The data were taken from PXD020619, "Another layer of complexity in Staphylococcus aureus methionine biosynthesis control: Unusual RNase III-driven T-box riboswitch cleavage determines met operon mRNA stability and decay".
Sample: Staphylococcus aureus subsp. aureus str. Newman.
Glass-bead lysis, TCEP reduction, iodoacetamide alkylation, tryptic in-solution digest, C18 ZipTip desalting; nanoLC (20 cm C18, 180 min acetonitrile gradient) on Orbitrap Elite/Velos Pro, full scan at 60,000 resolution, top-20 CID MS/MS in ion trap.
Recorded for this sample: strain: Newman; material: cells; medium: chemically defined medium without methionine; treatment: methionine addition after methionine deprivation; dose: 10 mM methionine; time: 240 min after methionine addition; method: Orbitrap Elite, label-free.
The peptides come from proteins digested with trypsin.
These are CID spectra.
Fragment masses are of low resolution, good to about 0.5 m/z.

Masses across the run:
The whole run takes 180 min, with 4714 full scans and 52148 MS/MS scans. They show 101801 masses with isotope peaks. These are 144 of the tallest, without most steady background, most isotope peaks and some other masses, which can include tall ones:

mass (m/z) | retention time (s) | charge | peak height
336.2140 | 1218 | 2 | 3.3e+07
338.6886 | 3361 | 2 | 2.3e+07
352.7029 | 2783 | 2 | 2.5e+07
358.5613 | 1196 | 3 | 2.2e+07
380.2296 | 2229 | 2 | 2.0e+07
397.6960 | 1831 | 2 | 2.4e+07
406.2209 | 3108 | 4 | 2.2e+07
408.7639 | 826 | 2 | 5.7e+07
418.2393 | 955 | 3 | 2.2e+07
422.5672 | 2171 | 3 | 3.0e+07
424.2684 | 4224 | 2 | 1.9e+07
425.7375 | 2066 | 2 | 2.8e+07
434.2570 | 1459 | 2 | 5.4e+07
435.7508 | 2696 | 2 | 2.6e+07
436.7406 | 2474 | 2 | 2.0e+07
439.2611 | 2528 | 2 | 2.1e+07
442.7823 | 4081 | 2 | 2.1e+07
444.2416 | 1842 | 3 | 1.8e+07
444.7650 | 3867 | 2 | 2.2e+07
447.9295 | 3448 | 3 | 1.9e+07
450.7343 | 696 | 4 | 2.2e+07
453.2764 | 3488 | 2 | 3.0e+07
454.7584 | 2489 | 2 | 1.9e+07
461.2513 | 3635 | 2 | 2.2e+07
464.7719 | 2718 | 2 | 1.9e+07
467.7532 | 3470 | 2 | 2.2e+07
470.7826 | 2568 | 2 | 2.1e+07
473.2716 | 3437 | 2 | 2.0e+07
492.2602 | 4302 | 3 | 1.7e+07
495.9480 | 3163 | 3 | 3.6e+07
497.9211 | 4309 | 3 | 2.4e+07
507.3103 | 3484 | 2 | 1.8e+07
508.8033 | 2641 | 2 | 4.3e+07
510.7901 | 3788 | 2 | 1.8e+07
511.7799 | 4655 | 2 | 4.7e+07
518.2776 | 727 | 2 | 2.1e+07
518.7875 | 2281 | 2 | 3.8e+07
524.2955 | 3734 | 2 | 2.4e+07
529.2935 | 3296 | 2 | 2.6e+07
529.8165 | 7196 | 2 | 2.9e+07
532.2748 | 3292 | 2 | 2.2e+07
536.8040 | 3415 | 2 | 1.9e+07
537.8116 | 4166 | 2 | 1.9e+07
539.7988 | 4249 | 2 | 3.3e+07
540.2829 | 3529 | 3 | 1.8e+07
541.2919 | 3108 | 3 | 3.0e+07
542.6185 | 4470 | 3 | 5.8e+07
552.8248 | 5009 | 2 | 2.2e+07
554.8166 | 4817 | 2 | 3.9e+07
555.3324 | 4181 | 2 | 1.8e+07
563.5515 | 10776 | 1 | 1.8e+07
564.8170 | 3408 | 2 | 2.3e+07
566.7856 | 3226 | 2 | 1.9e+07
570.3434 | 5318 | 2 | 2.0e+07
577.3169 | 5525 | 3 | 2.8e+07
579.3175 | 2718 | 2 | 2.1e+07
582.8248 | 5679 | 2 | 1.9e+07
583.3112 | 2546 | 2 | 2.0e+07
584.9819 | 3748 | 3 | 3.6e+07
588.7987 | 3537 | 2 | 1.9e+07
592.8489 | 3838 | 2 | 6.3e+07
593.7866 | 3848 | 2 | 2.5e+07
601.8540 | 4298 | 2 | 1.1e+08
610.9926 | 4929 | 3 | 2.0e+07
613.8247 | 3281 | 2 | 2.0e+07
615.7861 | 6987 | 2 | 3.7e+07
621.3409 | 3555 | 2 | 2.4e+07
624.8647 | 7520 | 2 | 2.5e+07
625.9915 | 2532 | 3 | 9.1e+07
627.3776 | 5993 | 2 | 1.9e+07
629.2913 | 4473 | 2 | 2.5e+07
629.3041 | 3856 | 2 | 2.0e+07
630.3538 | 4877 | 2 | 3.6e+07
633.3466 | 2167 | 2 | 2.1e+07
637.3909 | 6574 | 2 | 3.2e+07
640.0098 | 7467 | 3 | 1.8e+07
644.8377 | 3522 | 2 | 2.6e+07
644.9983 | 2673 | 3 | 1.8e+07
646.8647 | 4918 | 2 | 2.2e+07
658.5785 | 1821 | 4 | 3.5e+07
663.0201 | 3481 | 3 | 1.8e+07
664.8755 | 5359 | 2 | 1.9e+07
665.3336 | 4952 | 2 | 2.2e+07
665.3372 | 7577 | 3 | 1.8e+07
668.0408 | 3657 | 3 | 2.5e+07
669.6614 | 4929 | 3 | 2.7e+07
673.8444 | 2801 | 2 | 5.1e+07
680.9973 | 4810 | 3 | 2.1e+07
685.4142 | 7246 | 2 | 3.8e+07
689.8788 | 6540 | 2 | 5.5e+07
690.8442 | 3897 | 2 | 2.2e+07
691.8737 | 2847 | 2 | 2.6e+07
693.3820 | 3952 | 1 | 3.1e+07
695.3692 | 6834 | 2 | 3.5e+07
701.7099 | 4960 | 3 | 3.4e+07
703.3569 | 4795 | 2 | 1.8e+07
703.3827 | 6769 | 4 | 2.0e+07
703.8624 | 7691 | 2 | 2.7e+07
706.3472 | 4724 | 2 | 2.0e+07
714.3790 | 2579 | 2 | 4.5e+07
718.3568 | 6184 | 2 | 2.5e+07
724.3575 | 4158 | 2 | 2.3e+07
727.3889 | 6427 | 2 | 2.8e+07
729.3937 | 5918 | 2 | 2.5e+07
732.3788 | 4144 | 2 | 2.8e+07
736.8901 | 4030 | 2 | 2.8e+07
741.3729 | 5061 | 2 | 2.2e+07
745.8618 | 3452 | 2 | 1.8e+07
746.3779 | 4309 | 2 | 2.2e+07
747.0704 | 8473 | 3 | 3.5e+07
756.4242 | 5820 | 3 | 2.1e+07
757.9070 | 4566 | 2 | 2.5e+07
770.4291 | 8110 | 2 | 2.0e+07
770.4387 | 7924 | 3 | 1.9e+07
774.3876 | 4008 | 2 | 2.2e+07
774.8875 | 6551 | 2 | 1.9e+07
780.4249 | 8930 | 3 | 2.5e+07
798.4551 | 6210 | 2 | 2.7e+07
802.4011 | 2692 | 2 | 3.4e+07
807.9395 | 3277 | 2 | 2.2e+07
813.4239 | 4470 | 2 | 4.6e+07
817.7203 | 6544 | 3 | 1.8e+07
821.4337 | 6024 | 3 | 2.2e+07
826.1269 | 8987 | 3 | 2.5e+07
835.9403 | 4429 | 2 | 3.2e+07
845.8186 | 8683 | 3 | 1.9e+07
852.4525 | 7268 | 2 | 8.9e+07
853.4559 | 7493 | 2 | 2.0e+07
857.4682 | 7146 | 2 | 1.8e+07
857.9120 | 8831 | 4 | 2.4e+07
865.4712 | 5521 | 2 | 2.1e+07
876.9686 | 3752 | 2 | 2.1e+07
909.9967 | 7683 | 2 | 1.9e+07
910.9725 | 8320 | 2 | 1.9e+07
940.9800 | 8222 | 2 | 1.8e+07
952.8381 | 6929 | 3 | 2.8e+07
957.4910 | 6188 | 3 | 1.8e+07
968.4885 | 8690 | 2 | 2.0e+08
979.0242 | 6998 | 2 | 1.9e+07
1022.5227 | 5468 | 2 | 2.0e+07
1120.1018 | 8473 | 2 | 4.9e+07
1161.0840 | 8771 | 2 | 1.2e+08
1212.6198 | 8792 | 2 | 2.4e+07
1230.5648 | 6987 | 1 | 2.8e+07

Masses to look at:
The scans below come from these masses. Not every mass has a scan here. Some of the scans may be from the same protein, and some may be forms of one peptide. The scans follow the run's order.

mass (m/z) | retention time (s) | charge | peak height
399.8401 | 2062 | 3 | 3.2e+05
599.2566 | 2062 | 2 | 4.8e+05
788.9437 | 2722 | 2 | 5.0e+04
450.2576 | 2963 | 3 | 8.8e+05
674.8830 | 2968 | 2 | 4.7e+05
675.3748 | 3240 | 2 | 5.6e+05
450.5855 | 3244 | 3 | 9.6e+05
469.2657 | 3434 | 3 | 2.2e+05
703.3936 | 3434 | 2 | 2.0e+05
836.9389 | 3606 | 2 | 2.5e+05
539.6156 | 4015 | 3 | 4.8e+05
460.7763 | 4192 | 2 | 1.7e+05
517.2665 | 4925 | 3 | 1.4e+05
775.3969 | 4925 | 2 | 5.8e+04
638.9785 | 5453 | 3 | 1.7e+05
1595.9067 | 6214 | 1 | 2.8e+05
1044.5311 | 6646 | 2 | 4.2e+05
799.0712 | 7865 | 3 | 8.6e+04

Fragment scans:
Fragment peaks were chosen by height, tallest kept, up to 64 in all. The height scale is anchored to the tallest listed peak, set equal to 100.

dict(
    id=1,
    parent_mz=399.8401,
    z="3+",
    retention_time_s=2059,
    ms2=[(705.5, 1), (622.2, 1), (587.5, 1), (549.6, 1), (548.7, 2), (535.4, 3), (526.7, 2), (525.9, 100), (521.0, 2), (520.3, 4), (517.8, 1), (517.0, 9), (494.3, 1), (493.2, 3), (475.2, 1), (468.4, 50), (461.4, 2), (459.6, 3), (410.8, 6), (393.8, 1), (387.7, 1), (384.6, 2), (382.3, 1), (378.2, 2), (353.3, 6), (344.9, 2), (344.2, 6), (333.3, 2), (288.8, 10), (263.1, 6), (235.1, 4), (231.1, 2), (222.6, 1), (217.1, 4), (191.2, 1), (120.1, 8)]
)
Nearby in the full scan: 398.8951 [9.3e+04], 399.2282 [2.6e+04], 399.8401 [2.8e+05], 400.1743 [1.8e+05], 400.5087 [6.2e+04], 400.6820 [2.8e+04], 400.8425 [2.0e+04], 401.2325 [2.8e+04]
Peptide: FDDDEDKWK
Conf.: almost certain
Annotation: F immonium 120.1 | a2 235.1 | b2 263.1 | y4^2 288.8 | y5^2 353.3 | y6^2 410.8 | y7^2 468.4 | b4 493.2 | b4 isotope 494.3 | y8-18^2 or b8-18^2 517.0 | y8^2 525.9

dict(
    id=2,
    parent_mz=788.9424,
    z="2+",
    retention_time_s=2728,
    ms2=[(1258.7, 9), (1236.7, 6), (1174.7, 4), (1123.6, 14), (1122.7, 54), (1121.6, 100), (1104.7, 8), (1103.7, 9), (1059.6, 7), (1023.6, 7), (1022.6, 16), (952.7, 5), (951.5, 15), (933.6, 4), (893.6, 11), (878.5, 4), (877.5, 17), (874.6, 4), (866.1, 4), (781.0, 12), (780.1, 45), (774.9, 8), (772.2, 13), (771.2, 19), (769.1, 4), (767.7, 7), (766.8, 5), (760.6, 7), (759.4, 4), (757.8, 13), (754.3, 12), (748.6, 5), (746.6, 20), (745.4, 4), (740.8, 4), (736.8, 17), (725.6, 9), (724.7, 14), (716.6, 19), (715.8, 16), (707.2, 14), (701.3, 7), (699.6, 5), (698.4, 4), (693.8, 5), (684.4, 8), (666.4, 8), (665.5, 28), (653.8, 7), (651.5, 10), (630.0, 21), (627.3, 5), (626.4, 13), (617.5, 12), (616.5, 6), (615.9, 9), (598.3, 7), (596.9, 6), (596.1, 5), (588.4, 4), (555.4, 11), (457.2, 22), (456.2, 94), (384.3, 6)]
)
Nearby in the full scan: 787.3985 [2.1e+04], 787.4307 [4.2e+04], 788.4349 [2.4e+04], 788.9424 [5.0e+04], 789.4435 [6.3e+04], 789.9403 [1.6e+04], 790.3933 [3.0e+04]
Peptide: ARIN(deam)GIPAVEVHATK
Conf.: about even
Annotation: y4 or b4 456.2 | y5 555.4 | b6 626.4 | b6 isotope 627.3 | b12^2 630.0 | b13^2 665.5 | y6 684.4 | precursor-18^2 780.1 | b9 893.6 | y9-18 933.6 | y9 951.5 | y9 isotope 952.7 | b10 1022.6 | b10 isotope 1023.6 | y11 1121.6 | y11 isotope 1122.7 | y12 1236.7 | b12 1258.7

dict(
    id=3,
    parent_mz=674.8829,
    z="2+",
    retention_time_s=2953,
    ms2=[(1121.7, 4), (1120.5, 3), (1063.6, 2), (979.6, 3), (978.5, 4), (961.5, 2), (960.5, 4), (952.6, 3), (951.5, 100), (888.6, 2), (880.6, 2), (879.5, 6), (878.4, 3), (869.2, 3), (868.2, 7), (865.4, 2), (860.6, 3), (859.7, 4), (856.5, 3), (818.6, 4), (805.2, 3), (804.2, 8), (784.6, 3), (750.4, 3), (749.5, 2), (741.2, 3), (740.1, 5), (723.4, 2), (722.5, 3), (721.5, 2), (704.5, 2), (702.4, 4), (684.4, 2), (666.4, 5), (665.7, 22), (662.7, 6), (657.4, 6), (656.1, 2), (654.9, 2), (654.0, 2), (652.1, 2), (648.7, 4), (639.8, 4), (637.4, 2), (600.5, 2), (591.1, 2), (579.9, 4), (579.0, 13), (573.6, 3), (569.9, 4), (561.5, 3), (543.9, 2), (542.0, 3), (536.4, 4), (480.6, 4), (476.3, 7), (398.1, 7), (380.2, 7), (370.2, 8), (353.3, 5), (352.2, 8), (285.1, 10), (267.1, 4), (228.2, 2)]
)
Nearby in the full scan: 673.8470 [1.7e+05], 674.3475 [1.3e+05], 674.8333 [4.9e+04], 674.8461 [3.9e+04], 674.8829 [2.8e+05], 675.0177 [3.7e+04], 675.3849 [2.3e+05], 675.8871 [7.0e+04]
Peptide: INGIPAVEVHATK
Conf.: highly likely
Annotation: b2 228.2 | b3-18 267.1 | b3 285.1 | a4 370.2 | b4-18 380.2 | a7 637.4 | precursor-18^2 665.7 | y6 684.4 | y9 951.5 | y9 isotope 952.6 | y11 1121.7

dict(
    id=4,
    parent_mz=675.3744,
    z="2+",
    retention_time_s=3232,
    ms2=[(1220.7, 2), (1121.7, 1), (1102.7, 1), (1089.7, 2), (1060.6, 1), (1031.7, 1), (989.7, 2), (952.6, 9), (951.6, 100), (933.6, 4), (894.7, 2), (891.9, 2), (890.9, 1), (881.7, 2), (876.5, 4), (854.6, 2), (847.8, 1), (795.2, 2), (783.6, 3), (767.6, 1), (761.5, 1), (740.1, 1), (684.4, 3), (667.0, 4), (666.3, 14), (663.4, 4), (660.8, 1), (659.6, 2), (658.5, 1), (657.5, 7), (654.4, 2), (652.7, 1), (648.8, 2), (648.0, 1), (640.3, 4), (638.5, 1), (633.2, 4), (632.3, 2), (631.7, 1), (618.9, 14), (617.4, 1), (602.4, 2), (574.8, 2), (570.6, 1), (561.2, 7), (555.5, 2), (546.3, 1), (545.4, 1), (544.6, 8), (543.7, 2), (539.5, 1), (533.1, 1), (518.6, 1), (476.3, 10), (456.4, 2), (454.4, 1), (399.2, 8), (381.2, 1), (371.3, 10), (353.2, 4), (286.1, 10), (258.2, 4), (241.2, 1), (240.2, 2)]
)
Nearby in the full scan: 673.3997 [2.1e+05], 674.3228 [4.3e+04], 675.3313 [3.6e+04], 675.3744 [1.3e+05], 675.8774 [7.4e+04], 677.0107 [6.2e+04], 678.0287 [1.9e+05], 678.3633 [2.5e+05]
Peptide: IN(deam)GIPAVEVHATK
Conf.: almost certain
Annotation: a3 258.2 | b3 286.1 | a4 371.3 | b4 399.2 | y9^2 476.3 | y5 555.5 | y11^2 561.2 | y12^2 618.9 | y6 684.4 | y7 783.6 | y8 854.6 | b9-18 876.5 | y9-18 933.6 | y9 951.6 | y9 isotope 952.6

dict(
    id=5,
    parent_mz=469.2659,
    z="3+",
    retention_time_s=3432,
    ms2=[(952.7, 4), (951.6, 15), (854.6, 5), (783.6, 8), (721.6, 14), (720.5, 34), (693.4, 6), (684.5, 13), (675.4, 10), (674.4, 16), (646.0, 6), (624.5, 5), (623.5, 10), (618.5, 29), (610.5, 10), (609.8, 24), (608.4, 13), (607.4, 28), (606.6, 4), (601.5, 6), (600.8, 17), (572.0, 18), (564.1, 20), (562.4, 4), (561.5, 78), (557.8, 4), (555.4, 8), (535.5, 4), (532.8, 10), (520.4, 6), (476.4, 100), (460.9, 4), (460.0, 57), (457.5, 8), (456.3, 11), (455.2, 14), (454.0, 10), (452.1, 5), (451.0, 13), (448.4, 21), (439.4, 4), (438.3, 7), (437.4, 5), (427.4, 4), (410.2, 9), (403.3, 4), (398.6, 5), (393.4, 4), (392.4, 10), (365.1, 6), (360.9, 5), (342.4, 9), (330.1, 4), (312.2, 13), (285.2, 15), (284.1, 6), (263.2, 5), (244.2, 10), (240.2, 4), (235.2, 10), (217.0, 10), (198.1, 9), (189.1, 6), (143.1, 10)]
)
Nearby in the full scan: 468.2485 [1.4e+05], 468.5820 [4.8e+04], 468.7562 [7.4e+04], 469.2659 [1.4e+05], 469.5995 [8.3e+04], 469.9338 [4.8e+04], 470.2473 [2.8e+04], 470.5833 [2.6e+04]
Compared with scan 3, the neutral mass is about 57.02 Da heavier. The peaks in common include that scan's y6 and y9. Moved by the same mass: that scan's b2 to 285.2, b3 to 342.4.
Peptide: (cam)-INGIPAVEVHATK
Conf.: highly likely
Annotation: a1 or b2^2 143.1 | b2 285.2 | b6^2 or y9-18^3 312.2 | b3 342.4 | y7^2 392.4 | a4 427.4 | b4 455.2 | y4 456.3 | y9^2 476.4 | y10^2 532.8 | y5 555.4 | y11^2 561.5 | y12^2 618.5 | b6 623.5 | y6 684.5 | y7 783.6 | y8 854.6 | y9 951.6 | y9 isotope 952.7

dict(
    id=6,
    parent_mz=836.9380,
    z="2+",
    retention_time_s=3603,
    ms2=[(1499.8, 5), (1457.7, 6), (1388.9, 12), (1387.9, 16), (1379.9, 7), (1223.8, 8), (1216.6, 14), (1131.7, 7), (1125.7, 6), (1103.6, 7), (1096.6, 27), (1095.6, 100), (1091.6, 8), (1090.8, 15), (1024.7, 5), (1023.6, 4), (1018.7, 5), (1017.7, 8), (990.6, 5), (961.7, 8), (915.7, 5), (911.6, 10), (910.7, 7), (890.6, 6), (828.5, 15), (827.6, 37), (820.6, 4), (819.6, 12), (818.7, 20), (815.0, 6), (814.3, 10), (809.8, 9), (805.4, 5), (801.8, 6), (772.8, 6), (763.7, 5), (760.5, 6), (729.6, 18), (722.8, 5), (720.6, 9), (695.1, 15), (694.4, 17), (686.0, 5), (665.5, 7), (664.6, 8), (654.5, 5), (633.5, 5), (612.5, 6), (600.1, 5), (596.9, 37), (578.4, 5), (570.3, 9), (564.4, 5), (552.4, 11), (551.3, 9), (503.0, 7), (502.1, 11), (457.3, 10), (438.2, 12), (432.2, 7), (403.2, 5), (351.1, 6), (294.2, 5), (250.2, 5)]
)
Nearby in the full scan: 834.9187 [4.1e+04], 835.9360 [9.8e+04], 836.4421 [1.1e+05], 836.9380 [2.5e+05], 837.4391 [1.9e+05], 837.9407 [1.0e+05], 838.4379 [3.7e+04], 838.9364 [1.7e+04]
Peptide: (cam)-ASSFKPTNNVIYFK
Conf.: more likely than not
Annotation: y2 294.2 | b4-18 432.2 | y3 457.3 | y4-18 552.4 | y4 570.3 | b5 578.4 | y10^2 612.5 | y11^2 686.0 | y12-18^2 720.6 | y12^2 729.6 | precursor-18^2 827.6 | b8 890.6 | y9 1095.6 | y9 isotope 1096.6 | b10 1103.6 | b11 1216.6 | y10 1223.8 | y12 1457.7

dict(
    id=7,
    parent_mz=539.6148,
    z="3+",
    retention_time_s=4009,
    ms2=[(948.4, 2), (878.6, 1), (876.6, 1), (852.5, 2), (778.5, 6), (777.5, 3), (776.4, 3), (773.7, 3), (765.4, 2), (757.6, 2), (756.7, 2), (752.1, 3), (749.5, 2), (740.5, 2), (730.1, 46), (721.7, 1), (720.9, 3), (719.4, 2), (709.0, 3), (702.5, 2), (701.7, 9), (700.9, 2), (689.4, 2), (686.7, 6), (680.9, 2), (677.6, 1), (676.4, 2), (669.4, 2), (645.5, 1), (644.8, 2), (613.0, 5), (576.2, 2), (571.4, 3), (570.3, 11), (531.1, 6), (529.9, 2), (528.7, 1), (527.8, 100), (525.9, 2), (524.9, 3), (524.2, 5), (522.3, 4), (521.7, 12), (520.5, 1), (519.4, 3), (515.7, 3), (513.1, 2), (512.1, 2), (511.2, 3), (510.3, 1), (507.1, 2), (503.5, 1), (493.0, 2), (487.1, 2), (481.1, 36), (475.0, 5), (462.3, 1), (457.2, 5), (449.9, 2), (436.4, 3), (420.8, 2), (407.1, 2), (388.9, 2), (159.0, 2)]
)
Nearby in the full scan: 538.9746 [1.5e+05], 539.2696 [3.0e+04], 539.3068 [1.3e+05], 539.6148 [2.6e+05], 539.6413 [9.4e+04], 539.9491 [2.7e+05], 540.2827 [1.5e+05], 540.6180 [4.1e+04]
Peptide: ASSFKPTN(deam)NVIYFK
Conf.: about even
Lower-ranked matches: ASSFKPTNN(deam)VIYFK, about even
Annotation, assuming the first: y7^2 449.9 | y3 457.2 | y12-18^3 481.1 | b10^2 524.2 | y4 570.3 | y4 isotope 571.4 | y10^2 613.0 | y5 669.4 | y12^2 730.1 | y13^2 773.7

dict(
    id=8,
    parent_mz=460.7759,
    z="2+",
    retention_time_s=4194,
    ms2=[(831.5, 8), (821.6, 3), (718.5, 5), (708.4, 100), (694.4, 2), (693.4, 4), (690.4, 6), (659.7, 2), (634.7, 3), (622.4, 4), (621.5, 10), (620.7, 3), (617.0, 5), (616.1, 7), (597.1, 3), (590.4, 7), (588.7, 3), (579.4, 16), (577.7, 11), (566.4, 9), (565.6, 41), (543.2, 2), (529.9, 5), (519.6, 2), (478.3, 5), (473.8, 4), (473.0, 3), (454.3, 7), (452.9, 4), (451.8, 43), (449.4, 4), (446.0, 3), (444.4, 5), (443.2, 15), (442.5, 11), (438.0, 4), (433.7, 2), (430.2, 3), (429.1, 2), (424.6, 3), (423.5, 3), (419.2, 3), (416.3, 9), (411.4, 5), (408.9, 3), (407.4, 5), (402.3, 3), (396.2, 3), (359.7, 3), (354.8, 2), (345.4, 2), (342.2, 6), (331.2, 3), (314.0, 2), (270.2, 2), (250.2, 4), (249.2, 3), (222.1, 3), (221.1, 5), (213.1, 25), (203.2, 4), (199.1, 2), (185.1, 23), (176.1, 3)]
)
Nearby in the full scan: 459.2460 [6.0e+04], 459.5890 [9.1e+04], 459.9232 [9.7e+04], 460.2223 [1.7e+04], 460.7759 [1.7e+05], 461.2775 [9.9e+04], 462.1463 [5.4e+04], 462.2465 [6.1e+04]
Peptide: VIETFKLA
Conf.: almost certain
Annotation: a2 or y2-18 185.1 | y2 203.2 | b2 213.1 | y3 331.2 | b3 342.2 | b7^2 416.3 | b4 443.2 | b4 isotope 444.4 | precursor-18^2 451.8 | y4 478.3 | y5 579.4 | b5 590.4 | y6 708.4 | b6 718.5 | y7 821.6 | b7 831.5

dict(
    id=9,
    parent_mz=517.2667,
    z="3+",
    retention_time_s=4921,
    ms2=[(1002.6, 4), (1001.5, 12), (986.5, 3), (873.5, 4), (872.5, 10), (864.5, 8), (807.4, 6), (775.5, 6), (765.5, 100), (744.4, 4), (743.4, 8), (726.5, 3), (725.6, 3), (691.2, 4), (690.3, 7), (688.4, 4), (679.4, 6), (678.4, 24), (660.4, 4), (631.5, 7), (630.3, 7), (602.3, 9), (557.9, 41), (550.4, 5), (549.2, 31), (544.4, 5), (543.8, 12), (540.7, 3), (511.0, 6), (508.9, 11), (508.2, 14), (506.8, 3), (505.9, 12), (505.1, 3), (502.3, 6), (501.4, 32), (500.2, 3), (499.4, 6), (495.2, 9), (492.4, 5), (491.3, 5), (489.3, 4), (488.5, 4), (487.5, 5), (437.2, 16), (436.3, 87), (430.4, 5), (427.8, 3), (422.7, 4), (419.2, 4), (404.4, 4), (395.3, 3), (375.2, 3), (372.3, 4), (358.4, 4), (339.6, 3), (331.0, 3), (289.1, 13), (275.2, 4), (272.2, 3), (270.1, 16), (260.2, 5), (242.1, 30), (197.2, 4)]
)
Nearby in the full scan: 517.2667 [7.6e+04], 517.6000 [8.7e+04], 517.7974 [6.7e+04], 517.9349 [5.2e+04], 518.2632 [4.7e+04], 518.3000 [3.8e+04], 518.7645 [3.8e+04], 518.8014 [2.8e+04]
Peptide: VAKTDDLEELFNR
Conf.: almost certain
Annotation: y2-17 272.2 | y2 289.1 | y6^2 404.4 | y3-17 419.2 | y3 436.3 | y3 isotope 437.2 | b9^2 501.4 | y4 549.2 | b10^2 557.9 | b6 630.3 | b11^2 631.5 | y5-18 660.4 | y5 678.4 | b12^2 688.4 | b7 743.4 | b7 isotope 744.4 | y6 807.4 | b8 872.5 | b8 isotope 873.5 | b9 1001.5 | b9 isotope 1002.6

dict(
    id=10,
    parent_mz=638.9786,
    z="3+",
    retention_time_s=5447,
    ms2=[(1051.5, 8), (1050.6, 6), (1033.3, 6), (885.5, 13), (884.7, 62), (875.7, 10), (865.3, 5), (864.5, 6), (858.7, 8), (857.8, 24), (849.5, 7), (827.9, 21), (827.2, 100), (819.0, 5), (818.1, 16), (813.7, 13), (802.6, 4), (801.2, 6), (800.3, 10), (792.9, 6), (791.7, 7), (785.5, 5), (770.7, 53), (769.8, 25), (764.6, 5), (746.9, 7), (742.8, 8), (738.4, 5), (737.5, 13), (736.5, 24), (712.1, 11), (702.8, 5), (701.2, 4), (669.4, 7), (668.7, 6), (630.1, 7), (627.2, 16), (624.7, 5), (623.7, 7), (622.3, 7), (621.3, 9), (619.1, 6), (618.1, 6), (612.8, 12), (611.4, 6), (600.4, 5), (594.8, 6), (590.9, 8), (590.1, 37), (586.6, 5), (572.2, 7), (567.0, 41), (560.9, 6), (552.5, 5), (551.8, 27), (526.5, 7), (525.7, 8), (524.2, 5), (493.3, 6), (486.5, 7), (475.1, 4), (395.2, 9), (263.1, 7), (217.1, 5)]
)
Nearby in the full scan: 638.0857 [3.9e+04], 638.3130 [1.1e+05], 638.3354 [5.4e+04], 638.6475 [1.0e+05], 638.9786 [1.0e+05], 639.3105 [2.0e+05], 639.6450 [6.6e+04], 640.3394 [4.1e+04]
Relative to scan 1, the neutral mass is about 717.42 Da heavier. Recurring here: scan 1's b2 and b4. Shifted by that mass, divided by the ion's charge: scan 1's y5^2 to 712.1 (y11^2 here), y6^2 to 769.8 (y12^2 here), y7^2 to 827.2 (y13^2 here), y8^2 to 884.7 (y14^2 here).
Peptide: FDDDEDKWKVIETFK
Conf.: almost certain
Annotation: b2 263.1 | y3 395.2 | b4 493.3 | y4 524.2 | y13^3 551.8 | y11^2 712.1 | y6 736.5 | y6 isotope 737.5 | y12^2 769.8 | y13-18^2 818.1 | y13^2 827.2 | y7 864.5 | y14^2 884.7 | y8 1050.6 | b8 1051.5

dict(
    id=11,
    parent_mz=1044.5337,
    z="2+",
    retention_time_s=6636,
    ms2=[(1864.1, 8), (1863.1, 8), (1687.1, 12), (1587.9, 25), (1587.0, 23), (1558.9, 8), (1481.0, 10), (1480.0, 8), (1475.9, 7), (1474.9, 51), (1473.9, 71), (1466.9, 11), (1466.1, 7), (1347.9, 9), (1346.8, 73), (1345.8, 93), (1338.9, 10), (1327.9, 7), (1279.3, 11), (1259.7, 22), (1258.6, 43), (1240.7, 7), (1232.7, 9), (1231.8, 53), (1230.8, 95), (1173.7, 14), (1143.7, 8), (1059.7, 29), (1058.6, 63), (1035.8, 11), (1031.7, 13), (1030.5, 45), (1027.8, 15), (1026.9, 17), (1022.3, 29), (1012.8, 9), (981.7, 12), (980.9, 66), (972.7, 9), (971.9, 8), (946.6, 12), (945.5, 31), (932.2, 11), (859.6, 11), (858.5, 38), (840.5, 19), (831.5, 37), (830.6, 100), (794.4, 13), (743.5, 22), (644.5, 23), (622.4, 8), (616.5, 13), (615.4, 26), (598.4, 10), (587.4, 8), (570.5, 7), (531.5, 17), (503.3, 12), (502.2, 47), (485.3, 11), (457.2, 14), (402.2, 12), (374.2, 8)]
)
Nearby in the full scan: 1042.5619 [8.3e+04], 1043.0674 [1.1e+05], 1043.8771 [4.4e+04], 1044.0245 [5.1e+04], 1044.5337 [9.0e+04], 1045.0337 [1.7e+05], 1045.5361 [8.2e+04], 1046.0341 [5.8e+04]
Peptide: (cam)-APFEIKDGDLDSVIEQVR
Conf.: highly likely
Annotation: y3 402.2 | b4-17 485.3 | b4 502.2 | b4 isotope 503.3 | y4 531.5 | a5 or y10^2 587.4 | b5-17 598.4 | b5 615.4 | b5 isotope 616.5 | y5 644.5 | y6 or b6 743.5 | y14^2 794.4 | y7 830.6 | y7 isotope 831.5 | b7-18 840.5 | b7 858.5 | b7 isotope 859.6 | y16^2 932.2 | y8 945.5 | y8 isotope 946.6 | y17^2 980.9 | b9 1030.5 | b9 isotope 1031.7 | precursor-18^2 1035.8 | y9 1058.6 | y9 isotope 1059.7 | b10 1143.7 | y10 1173.7 | y11 1230.8 | y11 isotope 1231.8 | b11-18 1240.7 | b11 1258.6 | b11 isotope 1259.7 | y12 1345.8 | y12 isotope 1346.8 | y13 1473.9 | y13 isotope 1474.9 | y14 1587.0 | y14 isotope 1587.9 | y16 1863.1 | y16 isotope 1864.1

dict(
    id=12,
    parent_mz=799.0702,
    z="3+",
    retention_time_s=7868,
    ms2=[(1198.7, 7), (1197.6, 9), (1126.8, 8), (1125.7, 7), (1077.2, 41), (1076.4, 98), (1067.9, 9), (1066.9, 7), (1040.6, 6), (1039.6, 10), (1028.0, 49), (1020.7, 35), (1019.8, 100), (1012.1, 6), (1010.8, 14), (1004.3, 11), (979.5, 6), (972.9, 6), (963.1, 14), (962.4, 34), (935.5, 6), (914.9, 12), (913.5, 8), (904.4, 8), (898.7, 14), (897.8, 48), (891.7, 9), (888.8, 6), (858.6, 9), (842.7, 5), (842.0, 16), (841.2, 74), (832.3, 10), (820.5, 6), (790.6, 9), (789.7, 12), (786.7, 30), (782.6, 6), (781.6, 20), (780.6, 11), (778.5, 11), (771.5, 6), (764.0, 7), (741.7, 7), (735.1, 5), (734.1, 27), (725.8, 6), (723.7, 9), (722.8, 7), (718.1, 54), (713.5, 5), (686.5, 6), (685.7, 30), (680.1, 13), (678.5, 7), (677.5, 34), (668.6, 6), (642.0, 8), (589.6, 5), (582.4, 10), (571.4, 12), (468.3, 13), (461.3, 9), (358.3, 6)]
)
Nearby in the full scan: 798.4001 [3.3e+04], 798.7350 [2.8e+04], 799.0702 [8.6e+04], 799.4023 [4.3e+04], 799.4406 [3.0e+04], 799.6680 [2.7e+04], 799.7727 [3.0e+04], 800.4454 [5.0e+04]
Peptide: EIIDELTLLRFDDDEDKWK at M+2
Conf.: almost certain
Annotation: y3 461.3 | y7^2 468.3 | b5-18 582.4 | y10^2 677.5 | y16^3 680.1 | b6 713.5 | y17^3 718.1 | y11^2 734.1 | b13-18^2 778.5 | y12-18^2 781.6 | y6 820.5 | y13^2 841.2 | y14^2 897.8 | y7 935.5 | y15^2 962.4 | y16^2 1019.8 | y17^2 1076.4 | y9 1197.6 | y9 isotope 1198.7

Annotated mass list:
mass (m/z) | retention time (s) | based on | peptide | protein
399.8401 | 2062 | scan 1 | FDDDEDKWK | NWMN_0885 (or a close relative)
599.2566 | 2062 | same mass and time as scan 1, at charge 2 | FDDDEDKWK | NWMN_0885 (or a close relative)
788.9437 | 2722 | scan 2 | ARIN(deam)GIPAVEVHATK (uncertain) | NWMN_0885 (or a close relative), if the peptide is right
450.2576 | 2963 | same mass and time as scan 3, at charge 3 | INGIPAVEVHATK | NWMN_0885 (or a close relative)
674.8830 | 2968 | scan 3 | INGIPAVEVHATK | NWMN_0885 (or a close relative)
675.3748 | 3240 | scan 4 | IN(deam)GIPAVEVHATK | NWMN_0885 (or a close relative)
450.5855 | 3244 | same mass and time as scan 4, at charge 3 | IN(deam)GIPAVEVHATK | NWMN_0885 (or a close relative)
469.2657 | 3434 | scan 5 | (cam)-INGIPAVEVHATK | NWMN_0885 (or a close relative)
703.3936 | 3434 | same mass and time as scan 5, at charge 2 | (cam)-INGIPAVEVHATK | NWMN_0885 (or a close relative)
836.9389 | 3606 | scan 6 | (cam)-ASSFKPTNNVIYFK (uncertain) | NWMN_0885 (or a close relative), if the peptide is right
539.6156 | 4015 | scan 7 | ASSFKPTN(deam)NVIYFK (site uncertain) | NWMN_0885 (or a close relative)
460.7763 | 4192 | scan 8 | VIETFKLA | NWMN_0885 (or a close relative)
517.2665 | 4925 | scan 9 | VAKTDDLEELFNR | NWMN_0885 (or a close relative)
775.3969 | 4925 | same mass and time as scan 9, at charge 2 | VAKTDDLEELFNR | NWMN_0885 (or a close relative)
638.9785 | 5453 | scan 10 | FDDDEDKWKVIETFK | NWMN_0885 (or a close relative)
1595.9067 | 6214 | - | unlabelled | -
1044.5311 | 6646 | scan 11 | (cam)-APFEIKDGDLDSVIEQVR | NWMN_0885
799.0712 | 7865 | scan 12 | EIIDELTLLRFDDDEDKWK at M+2 | NWMN_0885 (or a close relative)

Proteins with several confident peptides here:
- Scans 1, 3, 4, 5, 7, 8, 9, 10, 11 and 12: 8 peptides of Putative phosphoesterase NWMN_0885 (NWMN_0885, A6QFM5). These scans cover residues 39-56, 59-98 and 143-169 of its 169 residues. 7 of the peptides could also come from a close relative. Scans 2 and 6 may belong here too.